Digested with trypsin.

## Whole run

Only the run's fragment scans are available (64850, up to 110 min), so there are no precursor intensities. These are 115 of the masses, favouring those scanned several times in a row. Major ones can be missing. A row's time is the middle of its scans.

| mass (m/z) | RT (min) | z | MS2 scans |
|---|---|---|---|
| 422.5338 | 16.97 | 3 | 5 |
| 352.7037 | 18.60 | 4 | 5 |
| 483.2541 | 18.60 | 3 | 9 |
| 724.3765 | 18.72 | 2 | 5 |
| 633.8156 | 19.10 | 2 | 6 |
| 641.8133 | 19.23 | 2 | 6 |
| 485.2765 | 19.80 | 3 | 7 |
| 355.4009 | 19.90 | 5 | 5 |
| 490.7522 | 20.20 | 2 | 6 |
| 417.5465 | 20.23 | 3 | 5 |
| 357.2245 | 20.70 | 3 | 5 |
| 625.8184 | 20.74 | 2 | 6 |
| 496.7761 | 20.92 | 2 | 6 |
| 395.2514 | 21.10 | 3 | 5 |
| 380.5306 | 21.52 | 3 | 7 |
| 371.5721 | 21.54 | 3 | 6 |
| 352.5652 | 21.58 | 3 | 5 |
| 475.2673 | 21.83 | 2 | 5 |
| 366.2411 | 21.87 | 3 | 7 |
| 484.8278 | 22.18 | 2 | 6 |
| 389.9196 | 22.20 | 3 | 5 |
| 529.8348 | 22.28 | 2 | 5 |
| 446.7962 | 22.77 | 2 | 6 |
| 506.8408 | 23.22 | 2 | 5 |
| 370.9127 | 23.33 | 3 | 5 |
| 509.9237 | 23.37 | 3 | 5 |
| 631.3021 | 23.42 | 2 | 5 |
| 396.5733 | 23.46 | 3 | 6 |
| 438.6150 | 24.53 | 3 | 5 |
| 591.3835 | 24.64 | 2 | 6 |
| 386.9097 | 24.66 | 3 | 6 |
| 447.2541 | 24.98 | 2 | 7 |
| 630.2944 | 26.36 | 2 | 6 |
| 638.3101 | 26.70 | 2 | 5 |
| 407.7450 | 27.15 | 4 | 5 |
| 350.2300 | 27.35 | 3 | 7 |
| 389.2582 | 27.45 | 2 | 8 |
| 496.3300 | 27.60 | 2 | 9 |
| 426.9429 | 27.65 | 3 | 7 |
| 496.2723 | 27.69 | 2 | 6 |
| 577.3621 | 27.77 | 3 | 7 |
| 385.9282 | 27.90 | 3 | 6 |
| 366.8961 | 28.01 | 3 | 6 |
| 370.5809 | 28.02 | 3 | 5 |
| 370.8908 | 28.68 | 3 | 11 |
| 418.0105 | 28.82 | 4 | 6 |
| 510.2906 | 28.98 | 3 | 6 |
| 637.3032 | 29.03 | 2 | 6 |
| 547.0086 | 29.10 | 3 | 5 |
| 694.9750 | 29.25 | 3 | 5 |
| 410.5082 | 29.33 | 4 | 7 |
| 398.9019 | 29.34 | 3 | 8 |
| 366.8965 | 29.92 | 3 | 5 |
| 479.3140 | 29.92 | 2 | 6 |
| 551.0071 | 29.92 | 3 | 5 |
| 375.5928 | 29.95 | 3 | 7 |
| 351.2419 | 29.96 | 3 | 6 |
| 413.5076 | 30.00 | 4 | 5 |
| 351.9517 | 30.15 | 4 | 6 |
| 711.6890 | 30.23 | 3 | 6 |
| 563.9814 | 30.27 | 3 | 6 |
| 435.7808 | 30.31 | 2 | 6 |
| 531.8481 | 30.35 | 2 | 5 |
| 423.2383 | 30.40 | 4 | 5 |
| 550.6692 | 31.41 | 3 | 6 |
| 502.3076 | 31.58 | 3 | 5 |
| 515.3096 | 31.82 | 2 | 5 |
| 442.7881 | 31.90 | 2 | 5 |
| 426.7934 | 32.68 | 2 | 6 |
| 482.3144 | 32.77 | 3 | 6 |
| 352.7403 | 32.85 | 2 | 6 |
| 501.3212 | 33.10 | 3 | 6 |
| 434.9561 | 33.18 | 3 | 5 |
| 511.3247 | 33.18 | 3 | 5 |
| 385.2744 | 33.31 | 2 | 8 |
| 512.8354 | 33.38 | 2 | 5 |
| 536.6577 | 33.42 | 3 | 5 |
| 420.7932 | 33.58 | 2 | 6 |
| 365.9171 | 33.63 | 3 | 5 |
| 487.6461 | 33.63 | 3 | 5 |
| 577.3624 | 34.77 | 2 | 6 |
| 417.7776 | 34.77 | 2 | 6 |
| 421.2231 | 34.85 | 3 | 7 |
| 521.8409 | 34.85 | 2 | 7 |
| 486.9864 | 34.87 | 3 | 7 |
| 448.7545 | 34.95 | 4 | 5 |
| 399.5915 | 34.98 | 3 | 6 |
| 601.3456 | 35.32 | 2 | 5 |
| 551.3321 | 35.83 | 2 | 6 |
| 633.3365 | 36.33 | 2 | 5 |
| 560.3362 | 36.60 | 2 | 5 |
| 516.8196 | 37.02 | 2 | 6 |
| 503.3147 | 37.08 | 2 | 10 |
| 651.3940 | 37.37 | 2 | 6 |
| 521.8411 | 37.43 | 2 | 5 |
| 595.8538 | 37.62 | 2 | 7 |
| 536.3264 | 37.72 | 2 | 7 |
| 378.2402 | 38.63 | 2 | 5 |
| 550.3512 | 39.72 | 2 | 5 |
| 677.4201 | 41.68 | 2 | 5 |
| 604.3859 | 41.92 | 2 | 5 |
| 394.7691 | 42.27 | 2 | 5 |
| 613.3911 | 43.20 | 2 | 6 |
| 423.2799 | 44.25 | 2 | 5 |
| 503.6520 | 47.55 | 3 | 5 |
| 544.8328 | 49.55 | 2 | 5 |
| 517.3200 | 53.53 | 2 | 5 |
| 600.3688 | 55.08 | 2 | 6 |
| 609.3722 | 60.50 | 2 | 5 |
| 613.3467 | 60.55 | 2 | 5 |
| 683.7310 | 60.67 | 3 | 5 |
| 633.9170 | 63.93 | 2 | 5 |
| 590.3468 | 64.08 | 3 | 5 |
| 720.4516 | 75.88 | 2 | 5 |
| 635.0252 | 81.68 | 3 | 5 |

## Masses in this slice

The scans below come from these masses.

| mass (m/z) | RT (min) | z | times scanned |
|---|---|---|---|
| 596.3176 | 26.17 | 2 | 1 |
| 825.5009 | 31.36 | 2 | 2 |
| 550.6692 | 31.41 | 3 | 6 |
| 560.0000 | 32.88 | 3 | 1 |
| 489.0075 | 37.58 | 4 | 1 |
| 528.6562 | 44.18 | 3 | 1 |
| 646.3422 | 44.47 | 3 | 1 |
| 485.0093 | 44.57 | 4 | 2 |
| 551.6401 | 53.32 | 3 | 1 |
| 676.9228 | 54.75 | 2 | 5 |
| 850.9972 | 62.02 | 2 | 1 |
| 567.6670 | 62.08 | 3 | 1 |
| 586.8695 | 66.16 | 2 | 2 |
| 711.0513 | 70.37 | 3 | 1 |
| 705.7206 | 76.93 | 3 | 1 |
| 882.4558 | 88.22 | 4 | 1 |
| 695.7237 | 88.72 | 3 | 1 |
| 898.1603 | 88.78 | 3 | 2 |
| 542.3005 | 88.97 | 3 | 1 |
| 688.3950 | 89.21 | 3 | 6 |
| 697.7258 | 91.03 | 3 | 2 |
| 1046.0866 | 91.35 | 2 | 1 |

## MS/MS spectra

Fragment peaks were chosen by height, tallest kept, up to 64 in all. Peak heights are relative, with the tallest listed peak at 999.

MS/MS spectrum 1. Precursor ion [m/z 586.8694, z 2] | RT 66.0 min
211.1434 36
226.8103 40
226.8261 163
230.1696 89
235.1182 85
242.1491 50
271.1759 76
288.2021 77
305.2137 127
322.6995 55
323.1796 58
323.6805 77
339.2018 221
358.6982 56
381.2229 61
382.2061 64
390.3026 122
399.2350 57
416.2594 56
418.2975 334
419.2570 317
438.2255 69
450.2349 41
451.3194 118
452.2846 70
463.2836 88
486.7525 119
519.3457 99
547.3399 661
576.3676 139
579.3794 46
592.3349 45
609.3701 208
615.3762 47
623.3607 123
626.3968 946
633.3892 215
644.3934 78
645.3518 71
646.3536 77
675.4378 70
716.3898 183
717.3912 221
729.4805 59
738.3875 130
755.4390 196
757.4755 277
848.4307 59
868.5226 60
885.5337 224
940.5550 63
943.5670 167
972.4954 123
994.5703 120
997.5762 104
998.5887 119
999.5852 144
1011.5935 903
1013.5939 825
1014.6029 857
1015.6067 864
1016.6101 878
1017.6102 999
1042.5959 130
Sequences that fit:
1) (+304.21)-IEPLQLR - 98%
Annotation:
  271.1759 y2-NH3
  288.2021 y2
  305.2137 cleaved tag
  339.2018 int. PLQ
  390.3026 a1
  399.2350 y3-NH3
  416.2594 y3
  418.2975 b1
  452.2846 int. PLQL
  519.3457 a2
  547.3399 b2
  609.3701 y5-NH3
  626.3968 y5
  644.3934 b3
  729.4805 a4
  755.4390 y6
  757.4755 b4
  885.5337 b5

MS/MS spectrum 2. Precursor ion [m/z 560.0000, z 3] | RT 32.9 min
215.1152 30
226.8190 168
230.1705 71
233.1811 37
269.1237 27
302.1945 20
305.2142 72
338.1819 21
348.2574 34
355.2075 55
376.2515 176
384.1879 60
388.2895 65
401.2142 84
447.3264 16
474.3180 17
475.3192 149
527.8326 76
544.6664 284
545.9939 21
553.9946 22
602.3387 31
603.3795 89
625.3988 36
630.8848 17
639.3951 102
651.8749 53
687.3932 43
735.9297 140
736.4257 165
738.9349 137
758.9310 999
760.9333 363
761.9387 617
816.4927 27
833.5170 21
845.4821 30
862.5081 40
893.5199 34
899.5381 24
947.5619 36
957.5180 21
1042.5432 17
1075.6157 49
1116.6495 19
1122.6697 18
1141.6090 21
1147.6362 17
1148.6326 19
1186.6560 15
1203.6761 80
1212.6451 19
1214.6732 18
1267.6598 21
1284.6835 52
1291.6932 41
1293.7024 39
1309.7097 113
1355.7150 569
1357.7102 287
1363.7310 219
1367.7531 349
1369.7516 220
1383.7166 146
Sequences that fit:
1) (+304.21)-AVQQNK(+304.21)PT(+27.99)R - 85%
2) other - 15%
Annotation:
  305.2142 cleaved tag
  348.2574 a1
  376.2515 b1
  384.1879 y3-NH3
  401.2142 y3
  447.3264 a2
  475.3192 b2
  553.9946 prec-H2O^3
  602.3387 y7^2
  603.3795 b3
  630.8848 b6-NH3^2
  639.3951 b6^2
  651.8749 y8^2
  816.4927 y4-NH3
  833.5170 y4
  845.4821 b5
  947.5619 y5
  1075.6157 y6
  1186.6560 y7-NH3
  1203.6761 y7

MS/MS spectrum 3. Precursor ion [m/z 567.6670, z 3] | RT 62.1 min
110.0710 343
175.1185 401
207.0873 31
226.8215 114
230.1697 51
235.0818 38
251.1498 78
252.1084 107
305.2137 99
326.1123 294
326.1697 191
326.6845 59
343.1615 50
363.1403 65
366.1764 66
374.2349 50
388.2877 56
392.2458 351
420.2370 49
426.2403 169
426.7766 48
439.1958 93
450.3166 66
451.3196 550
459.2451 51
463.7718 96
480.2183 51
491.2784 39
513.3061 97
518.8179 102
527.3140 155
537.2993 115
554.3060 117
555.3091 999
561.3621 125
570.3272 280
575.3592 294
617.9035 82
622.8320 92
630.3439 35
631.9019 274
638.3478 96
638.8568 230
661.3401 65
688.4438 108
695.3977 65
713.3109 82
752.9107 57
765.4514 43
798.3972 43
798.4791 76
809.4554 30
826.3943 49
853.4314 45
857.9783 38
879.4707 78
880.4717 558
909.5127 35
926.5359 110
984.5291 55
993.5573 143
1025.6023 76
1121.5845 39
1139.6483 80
Sequences that fit:
1) (+304.21)-DK(+304.21)PSLIIC(+47.98)R - 90%
Annotation:
  175.1185 y1
  305.2137 cleaved tag
  326.1123 y2
  392.2458 a1
  420.2370 b1
  426.7766 b2^2
  439.1958 y3
  518.8179 b4^2
  575.3592 b5^2
  631.9019 b6^2
  688.4438 b7^2

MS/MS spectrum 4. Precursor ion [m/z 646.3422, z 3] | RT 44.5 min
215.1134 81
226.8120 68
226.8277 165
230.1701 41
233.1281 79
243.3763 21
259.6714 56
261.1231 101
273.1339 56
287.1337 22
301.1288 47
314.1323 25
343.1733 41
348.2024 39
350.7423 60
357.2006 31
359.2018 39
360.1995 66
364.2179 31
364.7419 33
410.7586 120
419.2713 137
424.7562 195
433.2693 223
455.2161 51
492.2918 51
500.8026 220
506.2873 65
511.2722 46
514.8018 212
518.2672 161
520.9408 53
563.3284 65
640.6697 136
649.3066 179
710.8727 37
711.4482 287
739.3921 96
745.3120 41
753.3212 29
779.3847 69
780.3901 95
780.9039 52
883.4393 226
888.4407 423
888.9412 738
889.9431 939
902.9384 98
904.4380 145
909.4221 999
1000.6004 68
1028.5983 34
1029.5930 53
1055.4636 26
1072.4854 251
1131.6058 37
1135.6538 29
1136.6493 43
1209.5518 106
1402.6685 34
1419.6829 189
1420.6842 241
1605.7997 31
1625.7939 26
Sequences that fit:
1) (+304.21)-GRPLHYPYMGTGAGR - 99%
Annotation:
  215.1134 y2-NH3
  233.1281 int. YP-CO
  259.6714 b2^2
  261.1231 int. YP
  273.1339 int. HY-CO
  287.1337 int. GTGA
  301.1288 int. HY
  343.1733 y4-NH3
  348.2024 int. PLH
  360.1995 y4
  364.7419 b4^2
  424.7562 b5-NH3^2
  433.2693 b5^2
  455.2161 y9^2
  506.2873 b6-NH3^2
  514.8018 b6^2
  518.2672 y6
  563.3284 b7^2
  640.6697 prec-NH3^3
  649.3066 y7
  711.4482 b4-NH3
  779.3847 y14-H2O^2
  780.9039 b11-NH3^2
  909.4221 y9
  1000.6004 a6
  1028.5983 b6
  1055.4636 y10-NH3
  1072.4854 y10
  1209.5518 y11
  1402.6685 y13-NH3
  1419.6829 y13
  1420.6842 y13 iso1

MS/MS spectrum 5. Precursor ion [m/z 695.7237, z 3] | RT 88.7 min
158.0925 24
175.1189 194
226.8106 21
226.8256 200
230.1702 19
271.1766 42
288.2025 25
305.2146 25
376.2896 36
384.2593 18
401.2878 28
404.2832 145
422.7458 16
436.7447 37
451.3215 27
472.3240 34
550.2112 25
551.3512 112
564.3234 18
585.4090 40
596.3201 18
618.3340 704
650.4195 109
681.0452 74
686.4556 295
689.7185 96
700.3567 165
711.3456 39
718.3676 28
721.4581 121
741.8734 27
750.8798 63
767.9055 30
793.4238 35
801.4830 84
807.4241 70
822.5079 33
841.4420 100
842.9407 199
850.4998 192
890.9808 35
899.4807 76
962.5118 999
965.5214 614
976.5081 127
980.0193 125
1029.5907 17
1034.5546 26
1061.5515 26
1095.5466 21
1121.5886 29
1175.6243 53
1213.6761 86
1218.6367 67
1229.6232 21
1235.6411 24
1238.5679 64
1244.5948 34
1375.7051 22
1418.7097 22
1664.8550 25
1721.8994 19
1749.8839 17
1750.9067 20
Sequences that fit:
1) (+304.21)-VFVAEPSVEDTIAILR + a sodium ion in place of a proton (+21.982 Da) (site open) - 90%
Annotation:
  158.0925 y1-NH3
  175.1189 y1
  271.1766 y2-NH3
  288.2025 y2
  305.2146 cleaved tag
  376.2896 a1
  384.2593 y3-NH3
  401.2878 y3
  404.2832 b1
  472.3240 y4
  550.2112 int. PSVE(+21.98)D
  551.3512 b2
  585.4090 y5
  618.3340 y11^2
  650.4195 b3
  686.4556 y6
  689.7185 prec-H2O^3
  718.3676 y13^2
  721.4581 b4
  767.9055 y14^2
  801.4830 y7
  822.5079 a5
  841.4420 y15^2
  850.4998 b5
  1034.5546 y9-NH3
  1121.5886 y10-NH3
  1218.6367 y11-NH3
  1418.7097 y13-NH3
  1664.8550 y15-NH3

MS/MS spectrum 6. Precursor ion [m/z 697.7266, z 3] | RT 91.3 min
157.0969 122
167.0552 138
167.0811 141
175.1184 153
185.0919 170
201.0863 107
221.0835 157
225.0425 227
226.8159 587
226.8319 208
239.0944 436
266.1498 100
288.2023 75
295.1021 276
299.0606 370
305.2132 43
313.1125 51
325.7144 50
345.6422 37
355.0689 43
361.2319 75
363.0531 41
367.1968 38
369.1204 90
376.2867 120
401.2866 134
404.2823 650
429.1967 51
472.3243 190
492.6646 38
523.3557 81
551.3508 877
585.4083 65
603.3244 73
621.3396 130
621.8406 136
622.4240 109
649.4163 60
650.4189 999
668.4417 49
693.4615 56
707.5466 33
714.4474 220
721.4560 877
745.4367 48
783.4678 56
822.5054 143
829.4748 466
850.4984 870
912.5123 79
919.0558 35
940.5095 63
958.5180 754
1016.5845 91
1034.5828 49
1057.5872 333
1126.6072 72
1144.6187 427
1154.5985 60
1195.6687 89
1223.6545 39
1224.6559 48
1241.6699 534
Against scan 5, the neutral mass is about 6.01 Da heavier. The peaks in common include scan 5's b3, b4, b5, y1, y2, y3, y4 and y5. Moved by the same mass, divided by the ion's charge: that scan's y11^2 to 621.3396.
Sequences that fit:
1) (+304.21)-VFVAEPSVEDT(+27.99)IAILR - 90%
Annotation:
  157.0969 int. PS-CO
  167.0811 int. PS-H2O
  175.1184 y1
  185.0919 int. PS
  201.0863 int. AE
  288.2023 y2
  305.2132 cleaved tag
  376.2867 a1
  401.2866 y3
  404.2823 b1
  429.1967 int. DT(+27.99)IA
  472.3243 y4
  523.3557 a2
  551.3508 b2
  585.4083 y5
  621.3396 y11^2
  621.8406 y11^2 iso1
  622.4240 a3
  650.4189 b3
  693.4615 a4
  714.4474 y6
  721.4560 b4
  822.5054 a5
  829.4748 y7
  850.4984 b5
  940.5095 y8-H2O
  958.5180 y8
  1034.5828 b7
  1057.5872 y9
  1126.6072 y10-H2O
  1144.6187 y10
  1223.6545 y11-H2O
  1224.6559 y11-NH3
  1241.6699 y11

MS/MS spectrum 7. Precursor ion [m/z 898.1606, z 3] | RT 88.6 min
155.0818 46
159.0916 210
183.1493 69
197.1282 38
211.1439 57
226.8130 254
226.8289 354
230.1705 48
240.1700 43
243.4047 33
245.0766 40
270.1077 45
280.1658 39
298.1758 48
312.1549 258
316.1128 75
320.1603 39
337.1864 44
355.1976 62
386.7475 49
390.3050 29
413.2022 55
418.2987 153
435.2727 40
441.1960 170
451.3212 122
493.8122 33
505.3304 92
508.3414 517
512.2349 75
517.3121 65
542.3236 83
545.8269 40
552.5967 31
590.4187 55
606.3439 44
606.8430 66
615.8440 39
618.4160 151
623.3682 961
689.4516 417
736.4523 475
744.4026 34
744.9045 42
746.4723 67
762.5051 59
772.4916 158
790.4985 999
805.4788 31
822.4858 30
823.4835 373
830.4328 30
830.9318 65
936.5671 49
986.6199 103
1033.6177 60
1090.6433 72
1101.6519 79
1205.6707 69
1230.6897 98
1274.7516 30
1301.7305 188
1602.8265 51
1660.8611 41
Sequences that fit:
1) (+304.21)-LSLATPVDEAWDGPLSLN(+0.98)GK(+304.21) - 99%
Annotation:
  155.0818 int. GP
  159.0916 W immonium
  183.1493 int. PL-CO
  197.1282 int. PV
  211.1439 int. PL
  245.0766 int. DE
  270.1077 int. DGP
  280.1658 int. TPV-H2O
  298.1758 int. TPV
  312.1549 int. PVD
  316.1128 int. DEA
  355.1976 int. GPLS
  390.3050 a1
  413.2022 int. TPVD
  418.2987 b1
  441.1960 int. PVDE
  451.3212 y1
  505.3304 b2
  508.3414 y2
  512.2349 int. PVDEA
  517.3121 y7^2
  545.8269 y8^2
  590.4187 a3
  606.3439 y3-NH3
  618.4160 b3
  623.3682 y3
  689.4516 b4
  736.4523 y4
  762.5051 a5
  772.4916 b5-H2O
  790.4985 b5
  805.4788 y5-H2O
  823.4835 y5
  936.5671 y6
  986.6199 b7
  1033.6177 y7
  1090.6433 y8
  1101.6519 b8
  1205.6707 y9
  1230.6897 b9
  1301.7305 b10
  1602.8265 b12

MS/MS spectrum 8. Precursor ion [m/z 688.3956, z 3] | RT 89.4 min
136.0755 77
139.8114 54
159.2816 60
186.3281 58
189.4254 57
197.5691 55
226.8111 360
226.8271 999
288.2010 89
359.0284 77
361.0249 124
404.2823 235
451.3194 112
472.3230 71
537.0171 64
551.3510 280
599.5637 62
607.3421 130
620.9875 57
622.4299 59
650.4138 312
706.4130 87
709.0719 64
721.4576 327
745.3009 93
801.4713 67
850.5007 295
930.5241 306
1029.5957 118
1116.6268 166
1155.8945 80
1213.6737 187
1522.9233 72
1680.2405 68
Relative to scan 5, this peptide measures about 21.98 Da lighter. Shared peaks include scan 5's b1, b2, b3, b4, b5, y2, y4 and y7. Moved by the same mass, divided by the ion's charge: scan 5's y11^2 to 607.3421.
Sequences that fit:
1) (+304.21)-VFVAEPSVEDTIAILR - 99%
Annotation:
  288.2010 y2
  404.2823 b1
  472.3230 y4
  551.3510 b2
  607.3421 y11^2
  622.4299 a3
  650.4138 b3
  721.4576 b4
  801.4713 y7
  850.5007 b5
  930.5241 y8
  1029.5957 y9
  1116.6268 y10
  1213.6737 y11

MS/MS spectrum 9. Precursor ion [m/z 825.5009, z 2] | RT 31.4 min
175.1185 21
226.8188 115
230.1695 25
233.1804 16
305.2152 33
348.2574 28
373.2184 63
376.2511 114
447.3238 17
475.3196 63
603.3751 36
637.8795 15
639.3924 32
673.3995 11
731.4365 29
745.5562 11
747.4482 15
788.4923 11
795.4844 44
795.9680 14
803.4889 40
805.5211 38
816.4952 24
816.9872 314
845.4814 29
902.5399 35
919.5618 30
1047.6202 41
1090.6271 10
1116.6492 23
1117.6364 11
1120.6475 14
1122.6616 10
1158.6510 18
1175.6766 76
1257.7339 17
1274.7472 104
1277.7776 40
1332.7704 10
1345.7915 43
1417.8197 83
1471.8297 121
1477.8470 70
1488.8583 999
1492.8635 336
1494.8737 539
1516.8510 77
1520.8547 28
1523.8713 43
Compared with scan 2, the neutral mass is about 27.99 Da lighter. The peaks in common include that scan's b1, b2, b3, b5 and b6^2. Shifted by that mass: that scan's y3 to 373.2184, y4 to 805.5211, y5 to 919.5618, y6 to 1047.6202, y7 to 1175.6766.
Sequences that fit:
1) (+304.21)-AVQQNK(+304.21)PTR - 99%
Annotation:
  175.1185 y1
  305.2152 cleaved tag
  348.2574 a1
  373.2184 y3
  376.2511 b1
  447.3238 a2
  475.3196 b2
  603.3751 b3
  637.8795 y8^2
  639.3924 b6^2
  731.4365 b4
  788.4923 y4-NH3
  805.5211 y4
  816.4952 prec-H2O^2
  816.9872 prec-NH3^2
  845.4814 b5
  902.5399 y5-NH3
  919.5618 y5
  1047.6202 y6
  1158.6510 y7-NH3
  1175.6766 y7
  1274.7472 y8
  1277.7776 b6

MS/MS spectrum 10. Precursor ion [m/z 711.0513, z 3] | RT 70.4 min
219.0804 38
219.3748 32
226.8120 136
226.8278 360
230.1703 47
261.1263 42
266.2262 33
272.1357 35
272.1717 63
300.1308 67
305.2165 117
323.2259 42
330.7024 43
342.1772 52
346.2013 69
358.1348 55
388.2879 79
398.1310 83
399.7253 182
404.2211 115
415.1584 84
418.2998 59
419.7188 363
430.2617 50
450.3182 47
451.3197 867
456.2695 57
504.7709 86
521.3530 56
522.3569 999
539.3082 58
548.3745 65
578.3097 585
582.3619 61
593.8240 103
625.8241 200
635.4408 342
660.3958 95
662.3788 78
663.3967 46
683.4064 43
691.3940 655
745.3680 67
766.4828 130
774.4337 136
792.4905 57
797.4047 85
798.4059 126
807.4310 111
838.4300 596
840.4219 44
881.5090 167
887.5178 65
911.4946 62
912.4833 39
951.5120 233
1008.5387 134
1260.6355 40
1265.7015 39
Sequences that fit:
1) (+304.21)-GTDIM(+15.99)LGGNADMLAK(+304.21) - 99%
Annotation:
  261.1263 int. IM(+15.99)
  300.1308 int. GGNA
  305.2165 cleaved tag
  342.1772 int. LGGN
  358.1348 int. GNAD
  451.3197 y1
  522.3569 y2
  578.3097 b3
  635.4408 y3
  663.3967 a4
  691.3940 b4
  766.4828 y4
  774.4337 b5-CH4SO
  838.4300 b5
  881.5090 y5
  887.5178 b6-CH4SO
  951.5120 b6
  1008.5387 b7

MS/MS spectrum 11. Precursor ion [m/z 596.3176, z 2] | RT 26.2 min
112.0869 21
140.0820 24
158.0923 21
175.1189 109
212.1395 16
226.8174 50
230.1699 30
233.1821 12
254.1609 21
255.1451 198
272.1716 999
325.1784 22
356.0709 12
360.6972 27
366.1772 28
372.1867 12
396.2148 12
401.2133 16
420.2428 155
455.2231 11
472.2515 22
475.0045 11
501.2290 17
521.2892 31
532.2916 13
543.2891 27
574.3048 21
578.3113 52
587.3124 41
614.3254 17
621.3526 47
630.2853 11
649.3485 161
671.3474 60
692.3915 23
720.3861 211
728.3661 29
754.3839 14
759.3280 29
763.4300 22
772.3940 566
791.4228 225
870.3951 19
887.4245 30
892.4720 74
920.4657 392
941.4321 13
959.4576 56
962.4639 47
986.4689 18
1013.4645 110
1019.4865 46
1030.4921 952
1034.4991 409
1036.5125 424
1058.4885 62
Sequences that fit:
1) (+304.21)-DTGAAAEPR - 99%
Annotation:
  112.0869 R-NH3 immonium
  158.0923 y1-NH3
  175.1189 y1
  254.1609 y2-H2O
  255.1451 y2-NH3
  272.1716 y2
  401.2133 y3
  420.2428 b1
  455.2231 y4-NH3
  472.2515 y4
  521.2892 b2
  543.2891 y5
  578.3113 b3
  587.3124 prec-H2O^2
  614.3254 y6
  621.3526 a4
  649.3485 b4
  671.3474 y7
  692.3915 a5
  720.3861 b5
  754.3839 y8-H2O
  763.4300 a6
  772.3940 y8
  791.4228 b6
  892.4720 a7
  920.4657 b7

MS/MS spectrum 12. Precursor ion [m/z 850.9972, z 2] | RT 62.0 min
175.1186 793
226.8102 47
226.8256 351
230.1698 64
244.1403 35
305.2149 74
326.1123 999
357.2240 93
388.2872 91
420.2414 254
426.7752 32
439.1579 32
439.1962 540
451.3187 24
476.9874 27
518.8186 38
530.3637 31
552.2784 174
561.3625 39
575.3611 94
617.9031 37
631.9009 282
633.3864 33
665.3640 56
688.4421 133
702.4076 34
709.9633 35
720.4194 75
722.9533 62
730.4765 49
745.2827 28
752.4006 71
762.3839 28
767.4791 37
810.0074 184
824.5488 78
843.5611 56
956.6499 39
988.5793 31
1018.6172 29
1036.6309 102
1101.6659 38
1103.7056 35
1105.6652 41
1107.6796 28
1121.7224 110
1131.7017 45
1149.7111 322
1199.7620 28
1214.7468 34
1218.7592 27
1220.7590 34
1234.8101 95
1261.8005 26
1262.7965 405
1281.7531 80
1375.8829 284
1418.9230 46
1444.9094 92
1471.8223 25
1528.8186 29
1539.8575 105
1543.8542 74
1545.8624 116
Same neutral mass as scan 3, at another charge and at about the same time. Shared peaks include that scan's b1, b4^2, b5^2, b6^2, b7^2, y1, y2 and y3.
Sequences that fit:
1) (+304.21)-DK(+304.21)PSLIIC(+47.98)R - 90%
Annotation:
  175.1186 y1
  305.2149 cleaved tag
  326.1123 y2
  420.2414 b1
  439.1962 y3
  518.8186 b4^2
  530.3637 int. K(+304.21)P
  552.2784 y4
  575.3611 b5^2
  631.9009 b6^2
  665.3640 y5
  688.4421 b7^2
  730.4765 int. K(+304.21)PSL
  752.4006 y6
  824.5488 a2
  1018.6172 b4-H2O
  1036.6309 b4
  1121.7224 a5
  1131.7017 b5-H2O
  1149.7111 b5
  1262.7965 b6
  1281.7531 y8
  1375.8829 b7

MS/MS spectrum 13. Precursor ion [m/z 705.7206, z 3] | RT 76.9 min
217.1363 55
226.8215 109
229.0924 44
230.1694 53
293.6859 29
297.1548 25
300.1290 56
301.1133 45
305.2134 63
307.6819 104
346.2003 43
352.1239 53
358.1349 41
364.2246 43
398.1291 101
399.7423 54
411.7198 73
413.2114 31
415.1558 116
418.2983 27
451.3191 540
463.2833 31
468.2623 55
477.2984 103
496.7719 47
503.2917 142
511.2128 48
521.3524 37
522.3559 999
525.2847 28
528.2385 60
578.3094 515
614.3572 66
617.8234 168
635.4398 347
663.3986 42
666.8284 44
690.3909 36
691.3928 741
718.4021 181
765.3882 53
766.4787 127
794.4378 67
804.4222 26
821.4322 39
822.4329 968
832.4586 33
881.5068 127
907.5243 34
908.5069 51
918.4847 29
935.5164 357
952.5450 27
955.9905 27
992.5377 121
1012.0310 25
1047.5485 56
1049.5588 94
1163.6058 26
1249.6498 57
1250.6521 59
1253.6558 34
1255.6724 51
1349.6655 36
Compared with scan 10, the neutral mass is about 15.99 Da lighter. Recurring here: that scan's b3, b4, y1, y2, y3, y4 and y5. Shifted by that mass: that scan's b5 to 822.4329, b6 to 935.5164, b7 to 992.5377.
Sequences that fit:
1) (+304.21)-GTDIMLGGNADMLAK(+304.21) - 99%
Annotation:
  229.0924 int. GGN
  300.1290 int. GGNA
  301.1133 int. NAD
  305.2134 cleaved tag
  358.1349 int. GNAD
  451.3191 y1
  463.2833 b2
  468.2623 y6-NH3^2
  522.3559 y2
  525.2847 y7-NH3^2
  578.3094 b3
  635.4398 y3
  663.3986 a4
  691.3928 b4
  766.4787 y4
  794.4378 a5
  804.4222 b5-H2O
  822.4329 b5
  881.5068 y5
  907.5243 a6
  935.5164 b6
  952.5450 y6
  992.5377 b7
  1049.5588 b8
  1163.6058 b9
  1349.6655 b11

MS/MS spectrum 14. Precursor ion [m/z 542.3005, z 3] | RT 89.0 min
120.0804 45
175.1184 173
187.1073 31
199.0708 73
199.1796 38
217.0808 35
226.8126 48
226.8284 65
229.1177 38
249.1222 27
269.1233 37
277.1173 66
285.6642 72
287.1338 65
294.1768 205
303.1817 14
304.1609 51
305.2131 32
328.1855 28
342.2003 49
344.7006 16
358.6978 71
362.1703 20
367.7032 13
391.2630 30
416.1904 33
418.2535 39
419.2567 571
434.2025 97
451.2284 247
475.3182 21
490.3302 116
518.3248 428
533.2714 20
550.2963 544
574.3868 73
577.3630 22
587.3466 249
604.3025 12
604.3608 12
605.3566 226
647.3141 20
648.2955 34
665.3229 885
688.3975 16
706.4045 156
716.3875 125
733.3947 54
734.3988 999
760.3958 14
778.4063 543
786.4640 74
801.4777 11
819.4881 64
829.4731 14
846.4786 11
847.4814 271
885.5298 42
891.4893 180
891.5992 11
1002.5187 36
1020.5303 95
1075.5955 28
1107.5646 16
Sequences that fit:
1) (+304.21)-NVSELLDVFER - 99%
Annotation:
  120.0804 F immonium
  175.1184 y1
  187.1073 int. VS
  199.0708 int. SE-H2O
  217.0808 int. SE
  229.1177 int. LD
  249.1222 int. FE-CO
  277.1173 int. FE
  287.1338 y2-NH3
  304.1609 y2
  305.2131 cleaved tag
  328.1855 int. LDV
  342.2003 int. LLD
  362.1703 int. DVF
  391.2630 a1
  419.2567 b1
  434.2025 y3-NH3
  451.2284 y3
  490.3302 a2
  518.3248 b2
  533.2714 y4-NH3
  550.2963 y4
  577.3630 a3
  587.3466 b3-H2O
  605.3566 b3
  647.3141 y5-H2O
  648.2955 y5-NH3
  665.3229 y5
  706.4045 a4
  716.3875 b4-H2O
  734.3988 b4
  760.3958 y6-H2O
  778.4063 y6
  819.4881 a5
  829.4731 b5-H2O
  847.4814 b5
  891.4893 y7
  1002.5187 y8-H2O
  1020.5303 y8
  1075.5955 b7
  1107.5646 y9

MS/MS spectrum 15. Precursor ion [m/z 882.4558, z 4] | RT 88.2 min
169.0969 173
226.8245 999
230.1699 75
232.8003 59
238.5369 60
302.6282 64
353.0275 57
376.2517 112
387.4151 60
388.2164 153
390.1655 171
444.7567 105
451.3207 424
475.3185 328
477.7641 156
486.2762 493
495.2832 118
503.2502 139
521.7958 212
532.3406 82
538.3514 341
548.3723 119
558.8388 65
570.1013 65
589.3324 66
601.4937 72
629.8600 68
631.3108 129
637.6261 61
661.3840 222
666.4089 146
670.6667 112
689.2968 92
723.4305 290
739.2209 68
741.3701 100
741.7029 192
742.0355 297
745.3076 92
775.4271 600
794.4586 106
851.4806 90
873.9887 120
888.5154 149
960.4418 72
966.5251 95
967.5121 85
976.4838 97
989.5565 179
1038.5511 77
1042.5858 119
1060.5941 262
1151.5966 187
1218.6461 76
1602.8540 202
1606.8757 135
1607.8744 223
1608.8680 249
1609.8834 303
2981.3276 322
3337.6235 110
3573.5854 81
Sequences that fit:
1) (+304.21)-AVGENLTAPAMPEYLQSWINADQGQSK(+304.21) - 99%
Annotation:
  376.2517 b1
  390.1655 int. PEY
  451.3207 y1
  475.3185 b2
  503.2502 int. PEYL
  532.3406 b3
  538.3514 y2
  631.3108 int. PEYLQ
  661.3840 b4
  666.4089 y3
  689.2968 int. PAMPEY
  723.4305 y4
  775.4271 b5
  888.5154 b6
  966.5251 y6
  989.5565 b7
  1042.5858 b8-H2O
  1060.5941 b8
  1151.5966 y8

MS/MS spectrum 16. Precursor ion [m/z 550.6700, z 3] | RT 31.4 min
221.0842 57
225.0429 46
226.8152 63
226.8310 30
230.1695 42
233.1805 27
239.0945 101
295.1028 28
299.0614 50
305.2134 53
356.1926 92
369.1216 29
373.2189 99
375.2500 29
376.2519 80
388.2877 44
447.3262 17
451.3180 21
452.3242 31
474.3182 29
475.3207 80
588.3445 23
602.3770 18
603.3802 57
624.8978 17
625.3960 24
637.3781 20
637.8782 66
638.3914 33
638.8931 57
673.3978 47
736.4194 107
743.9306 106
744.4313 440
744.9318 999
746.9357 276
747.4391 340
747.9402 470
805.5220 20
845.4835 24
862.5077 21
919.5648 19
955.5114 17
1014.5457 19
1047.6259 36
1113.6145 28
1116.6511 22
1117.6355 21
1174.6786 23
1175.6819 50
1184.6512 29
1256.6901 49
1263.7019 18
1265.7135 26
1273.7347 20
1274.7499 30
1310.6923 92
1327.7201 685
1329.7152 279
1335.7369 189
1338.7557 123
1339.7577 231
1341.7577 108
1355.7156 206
The same neutral mass as scan 9, in a different charge state and at about the same time. The peaks in common include that scan's b5, y3, y4, y5, y6, y7, y8 and y8^2.
Sequences that fit:
1) (+304.21)-AVQQNK(+304.21)PTR - 90%
Annotation:
  305.2134 cleaved tag
  356.1926 y3-NH3
  373.2189 y3
  376.2519 b1
  447.3262 a2
  475.3207 b2
  588.3445 y7^2
  603.3802 b3
  637.8782 y8^2
  805.5220 y4
  845.4835 b5
  919.5648 y5
  1047.6259 y6
  1175.6819 y7
  1274.7499 y8

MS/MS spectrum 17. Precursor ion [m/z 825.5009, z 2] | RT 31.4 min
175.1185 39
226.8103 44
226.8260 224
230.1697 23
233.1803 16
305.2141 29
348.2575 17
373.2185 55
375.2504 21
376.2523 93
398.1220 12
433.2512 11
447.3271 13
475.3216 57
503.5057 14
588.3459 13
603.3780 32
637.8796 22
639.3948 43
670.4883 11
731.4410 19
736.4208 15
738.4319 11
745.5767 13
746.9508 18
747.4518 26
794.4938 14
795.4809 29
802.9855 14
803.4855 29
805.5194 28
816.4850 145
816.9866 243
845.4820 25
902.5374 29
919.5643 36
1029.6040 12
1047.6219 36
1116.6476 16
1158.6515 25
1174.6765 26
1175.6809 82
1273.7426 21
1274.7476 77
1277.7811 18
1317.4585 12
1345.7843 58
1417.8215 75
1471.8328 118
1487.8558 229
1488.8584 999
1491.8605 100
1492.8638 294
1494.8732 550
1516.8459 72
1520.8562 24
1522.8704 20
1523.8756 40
Same precursor as scan 9 and at about the same time. Shared peaks include scan 9's y1, y3, y4, y5, y6, y7, y8 and y8^2.
Sequences that fit:
1) (+304.21)-AVQQNK(+304.21)PTR - 99%
Annotation:
  175.1185 y1
  305.2141 cleaved tag
  348.2575 a1
  373.2185 y3
  376.2523 b1
  447.3271 a2
  475.3216 b2
  588.3459 y7^2
  603.3780 b3
  637.8796 y8^2
  639.3948 b6^2
  731.4410 b4
  805.5194 y4
  816.4850 prec-H2O^2
  816.9866 prec-NH3^2
  845.4820 b5
  902.5374 y5-NH3
  919.5643 y5
  1029.6040 y6-H2O
  1047.6219 y6
  1158.6515 y7-NH3
  1175.6809 y7
  1274.7476 y8
  1277.7811 b6

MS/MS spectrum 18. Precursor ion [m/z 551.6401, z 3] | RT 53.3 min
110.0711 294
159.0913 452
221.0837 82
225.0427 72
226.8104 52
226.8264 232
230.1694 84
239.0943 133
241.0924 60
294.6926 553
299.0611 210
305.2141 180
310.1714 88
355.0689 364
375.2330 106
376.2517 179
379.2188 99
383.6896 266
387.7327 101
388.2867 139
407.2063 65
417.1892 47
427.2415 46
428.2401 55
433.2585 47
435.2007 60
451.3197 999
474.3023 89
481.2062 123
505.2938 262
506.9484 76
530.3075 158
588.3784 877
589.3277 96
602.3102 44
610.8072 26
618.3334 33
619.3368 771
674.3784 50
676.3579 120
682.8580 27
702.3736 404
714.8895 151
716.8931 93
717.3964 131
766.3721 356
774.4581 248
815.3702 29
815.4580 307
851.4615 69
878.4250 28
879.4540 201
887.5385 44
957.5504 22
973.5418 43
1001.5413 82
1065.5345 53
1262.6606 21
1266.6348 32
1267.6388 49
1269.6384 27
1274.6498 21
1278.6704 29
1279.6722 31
Sequences that fit:
1) (+304.21)-AENM(+15.99)LWHK(+304.21) - 99%
Annotation:
  110.0711 H immonium
  159.0913 W immonium
  294.6926 y2^2
  305.2141 cleaved tag
  376.2517 b1
  379.2188 y3-NH3^2
  387.7327 y3^2
  451.3197 y1
  505.2938 b2
  530.3075 prec-CH4SO^3
  588.3784 y2
  602.3102 b3-NH3
  619.3368 b3
  702.3736 b4-CH4SO
  766.3721 b4
  774.4581 y3
  815.4580 b5-CH4SO
  851.4615 a5
  879.4540 b5
  887.5385 y4
  1001.5413 b6-CH4SO
  1065.5345 b6

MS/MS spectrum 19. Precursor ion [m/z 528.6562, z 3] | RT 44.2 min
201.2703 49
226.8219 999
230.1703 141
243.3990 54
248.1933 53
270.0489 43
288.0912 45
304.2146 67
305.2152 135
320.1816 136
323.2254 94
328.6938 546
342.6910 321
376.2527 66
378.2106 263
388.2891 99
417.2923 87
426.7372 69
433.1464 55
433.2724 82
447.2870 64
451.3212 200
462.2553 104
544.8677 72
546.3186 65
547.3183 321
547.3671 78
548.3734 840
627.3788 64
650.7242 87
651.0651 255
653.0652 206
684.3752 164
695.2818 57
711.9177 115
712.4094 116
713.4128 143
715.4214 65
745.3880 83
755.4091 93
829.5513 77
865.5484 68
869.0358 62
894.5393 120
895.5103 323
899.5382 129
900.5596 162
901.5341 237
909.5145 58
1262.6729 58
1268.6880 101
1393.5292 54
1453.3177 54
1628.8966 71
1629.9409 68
Sequences that fit:
1) (+304.21)-QNHAPALPK(+304.21) - 99%
Annotation:
  305.2152 cleaved tag
  342.6910 b3^2
  378.2106 b4^2
  426.7372 b5^2
  433.2724 b1
  451.3212 y1
  462.2553 b6^2
  547.3183 b2
  548.3734 y2
  684.3752 b3
  755.4091 b4
  829.5513 y5

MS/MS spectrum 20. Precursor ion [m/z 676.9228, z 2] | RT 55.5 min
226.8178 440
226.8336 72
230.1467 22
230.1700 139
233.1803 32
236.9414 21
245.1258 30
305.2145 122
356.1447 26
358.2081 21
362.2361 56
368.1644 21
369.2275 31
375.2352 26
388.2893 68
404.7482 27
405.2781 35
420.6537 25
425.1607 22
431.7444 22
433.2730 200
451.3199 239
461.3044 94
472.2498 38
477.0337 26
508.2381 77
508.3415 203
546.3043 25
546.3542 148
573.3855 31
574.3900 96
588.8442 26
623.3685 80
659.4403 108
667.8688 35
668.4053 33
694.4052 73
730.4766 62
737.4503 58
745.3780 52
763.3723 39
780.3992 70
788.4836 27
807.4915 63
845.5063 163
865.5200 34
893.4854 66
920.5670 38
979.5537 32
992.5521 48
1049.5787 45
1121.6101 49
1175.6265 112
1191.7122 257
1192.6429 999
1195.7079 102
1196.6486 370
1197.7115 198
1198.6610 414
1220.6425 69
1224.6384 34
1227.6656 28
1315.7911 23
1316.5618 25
Sequences that fit:
1) (+304.21)-GAILADGK(+304.21) - 99%
Annotation:
  305.2145 cleaved tag
  362.2361 b1
  405.2781 a2
  433.2730 b2
  451.3199 y1
  508.3415 y2
  546.3542 b3
  623.3685 y3
  659.4403 b4
  668.4053 prec-NH3^2
  694.4052 y4
  730.4766 b5
  807.4915 y5
  845.5063 b6
  920.5670 y6
Another precursor seems to contribute: (+304.21)-GVIYAGNLSR [z=2] - y3 375.2352, b2 461.3044, b3 574.3900, b4 737.4503, y7 780.3992, y8 893.4854, b7 979.5537, y9 992.5521

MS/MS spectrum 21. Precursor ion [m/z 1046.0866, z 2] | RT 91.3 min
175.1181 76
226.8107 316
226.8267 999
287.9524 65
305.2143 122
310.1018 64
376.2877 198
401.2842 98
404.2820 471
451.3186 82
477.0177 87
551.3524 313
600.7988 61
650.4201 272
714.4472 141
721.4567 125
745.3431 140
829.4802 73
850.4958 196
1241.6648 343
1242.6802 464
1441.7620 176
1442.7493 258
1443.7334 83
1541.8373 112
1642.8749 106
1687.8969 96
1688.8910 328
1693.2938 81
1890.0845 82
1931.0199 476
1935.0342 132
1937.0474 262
The same neutral mass as scan 6, at another charge and at about the same time. Shared peaks include scan 6's b3, b4, b5, y1, y3, y6, y7 and y11.
Sequences that fit:
1) (+304.21)-VFVAEPSVEDT(+27.99)IAILR - 85%
2) other - 15%
Annotation:
  175.1181 y1
  305.2143 cleaved tag
  376.2877 a1
  401.2842 y3
  404.2820 b1
  551.3524 b2
  650.4201 b3
  714.4472 y6
  721.4567 b4
  829.4802 y7
  850.4958 b5
  1241.6648 y11
  1441.7620 y13
  1687.8969 y15

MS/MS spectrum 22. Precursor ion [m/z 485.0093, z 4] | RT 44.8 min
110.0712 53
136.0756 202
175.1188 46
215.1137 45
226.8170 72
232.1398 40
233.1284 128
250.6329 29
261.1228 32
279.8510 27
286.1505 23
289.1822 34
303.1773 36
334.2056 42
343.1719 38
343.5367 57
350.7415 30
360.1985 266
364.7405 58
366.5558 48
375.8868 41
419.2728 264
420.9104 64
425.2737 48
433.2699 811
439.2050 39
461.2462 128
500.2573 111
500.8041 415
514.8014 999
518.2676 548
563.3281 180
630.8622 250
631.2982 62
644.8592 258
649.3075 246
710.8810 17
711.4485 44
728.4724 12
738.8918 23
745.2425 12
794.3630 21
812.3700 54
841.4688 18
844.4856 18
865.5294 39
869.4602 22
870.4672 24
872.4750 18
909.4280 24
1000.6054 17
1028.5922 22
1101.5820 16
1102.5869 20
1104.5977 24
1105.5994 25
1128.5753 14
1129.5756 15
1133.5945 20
The same neutral mass as scan 4, at another charge and at about the same time. Shared peaks include that scan's b5^2, b6, b6^2, b7^2, y4, y6, y7 and y9.
Sequences that fit:
1) (+304.21)-GRPLHYPYMGTGAGR - 99%
Annotation:
  110.0712 H immonium
  136.0756 Y immonium
  175.1188 y1
  215.1137 y2-NH3
  232.1398 y2
  233.1284 int. YP-CO
  250.6329 y6-H2O^2
  261.1228 int. YP
  286.1505 y3-NH3
  289.1822 b5^3
  303.1773 y3
  343.1719 y4-NH3
  343.5367 b6^3
  360.1985 y4
  364.7405 b4^2
  375.8868 b7^3
  433.2699 b5^2
  461.2462 y5
  500.2573 y6-H2O
  514.8014 b6^2
  518.2676 y6
  563.3281 b7^2
  631.2982 y7-H2O
  644.8592 b8^2
  649.3075 y7
  711.4485 b4-NH3
  728.4724 b4
  738.8918 b10^2
  794.3630 y8-H2O
  812.3700 y8
  865.5294 b5
  909.4280 y9
  1000.6054 a6
  1028.5922 b6

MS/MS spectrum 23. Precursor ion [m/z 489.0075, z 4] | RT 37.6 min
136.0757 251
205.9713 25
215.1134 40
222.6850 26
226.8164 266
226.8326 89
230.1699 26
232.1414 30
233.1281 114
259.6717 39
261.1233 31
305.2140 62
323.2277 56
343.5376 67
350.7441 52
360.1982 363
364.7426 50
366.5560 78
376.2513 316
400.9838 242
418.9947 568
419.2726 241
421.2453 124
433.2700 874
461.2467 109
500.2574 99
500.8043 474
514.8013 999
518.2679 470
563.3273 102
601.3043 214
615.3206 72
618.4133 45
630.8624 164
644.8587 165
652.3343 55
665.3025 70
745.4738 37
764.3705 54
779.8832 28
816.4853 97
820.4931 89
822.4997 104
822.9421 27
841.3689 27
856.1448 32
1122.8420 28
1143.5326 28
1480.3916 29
Against scan 22, this peptide measures about 15.99 Da heavier. The peaks in common include that scan's b6^2, b6^3, b7^2, b8^2, y2, y4, y5 and y6. Moved by the same mass: scan 22's y7 to 665.3025.
Sequences that fit:
1) (+304.21)-GRPLHYPYM(+15.99)GTGAGR - 99%
Annotation:
  136.0757 Y immonium
  215.1134 y2-NH3
  232.1414 y2
  233.1281 int. YP-CO
  259.6717 b2^2
  261.1233 int. YP
  305.2140 cleaved tag
  343.5376 b6^3
  360.1982 y4
  364.7426 b4^2
  433.2700 b5^2
  461.2467 y5
  500.2574 y6-H2O
  514.8013 b6^2
  518.2679 y6
  563.3273 b7^2
  601.3043 y7-CH4SO
  644.8587 b8^2
  665.3025 y7
  764.3705 y8-CH4SO

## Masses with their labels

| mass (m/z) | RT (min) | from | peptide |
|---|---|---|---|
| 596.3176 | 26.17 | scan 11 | (+304.21)-DTGAAAEPR |
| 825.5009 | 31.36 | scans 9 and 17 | (+304.21)-AVQQNK(+304.21)PTR |
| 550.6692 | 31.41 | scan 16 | (+304.21)-AVQQNK(+304.21)PTR |
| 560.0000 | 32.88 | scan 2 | (+304.21)-AVQQNK(+304.21)PT(+27.99)R |
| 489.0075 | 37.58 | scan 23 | (+304.21)-GRPLHYPYM(+15.99)GTGAGR |
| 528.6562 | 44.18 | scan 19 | (+304.21)-QNHAPALPK(+304.21) |
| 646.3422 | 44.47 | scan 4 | (+304.21)-GRPLHYPYMGTGAGR |
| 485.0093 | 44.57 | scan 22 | (+304.21)-GRPLHYPYMGTGAGR |
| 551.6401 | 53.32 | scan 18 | (+304.21)-AENM(+15.99)LWHK(+304.21) |
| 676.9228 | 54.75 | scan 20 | (+304.21)-GAILADGK(+304.21) |
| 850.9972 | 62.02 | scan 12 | (+304.21)-DK(+304.21)PSLIIC(+47.98)R |
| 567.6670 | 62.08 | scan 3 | (+304.21)-DK(+304.21)PSLIIC(+47.98)R |
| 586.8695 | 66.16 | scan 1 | (+304.21)-IEPLQLR |
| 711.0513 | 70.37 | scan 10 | (+304.21)-GTDIM(+15.99)LGGNADMLAK(+304.21) |
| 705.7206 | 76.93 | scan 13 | (+304.21)-GTDIMLGGNADMLAK(+304.21) |
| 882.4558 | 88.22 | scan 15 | (+304.21)-AVGENLTAPAMPEYLQSWINADQGQSK(+304.21) |
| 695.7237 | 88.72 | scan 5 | (+304.21)-VFVAEPSVEDTIAILR with a sodium ion in place of a proton (+21.982 Da); the site is not settled |
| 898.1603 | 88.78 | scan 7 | (+304.21)-LSLATPVDEAWDGPLSLN(+0.98)GK(+304.21) |
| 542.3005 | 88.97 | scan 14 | (+304.21)-NVSELLDVFER |
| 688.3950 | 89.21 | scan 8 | (+304.21)-VFVAEPSVEDTIAILR |
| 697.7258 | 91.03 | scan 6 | (+304.21)-VFVAEPSVEDT(+27.99)IAILR |
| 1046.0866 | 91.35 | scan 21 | (+304.21)-VFVAEPSVEDT(+27.99)IAILR |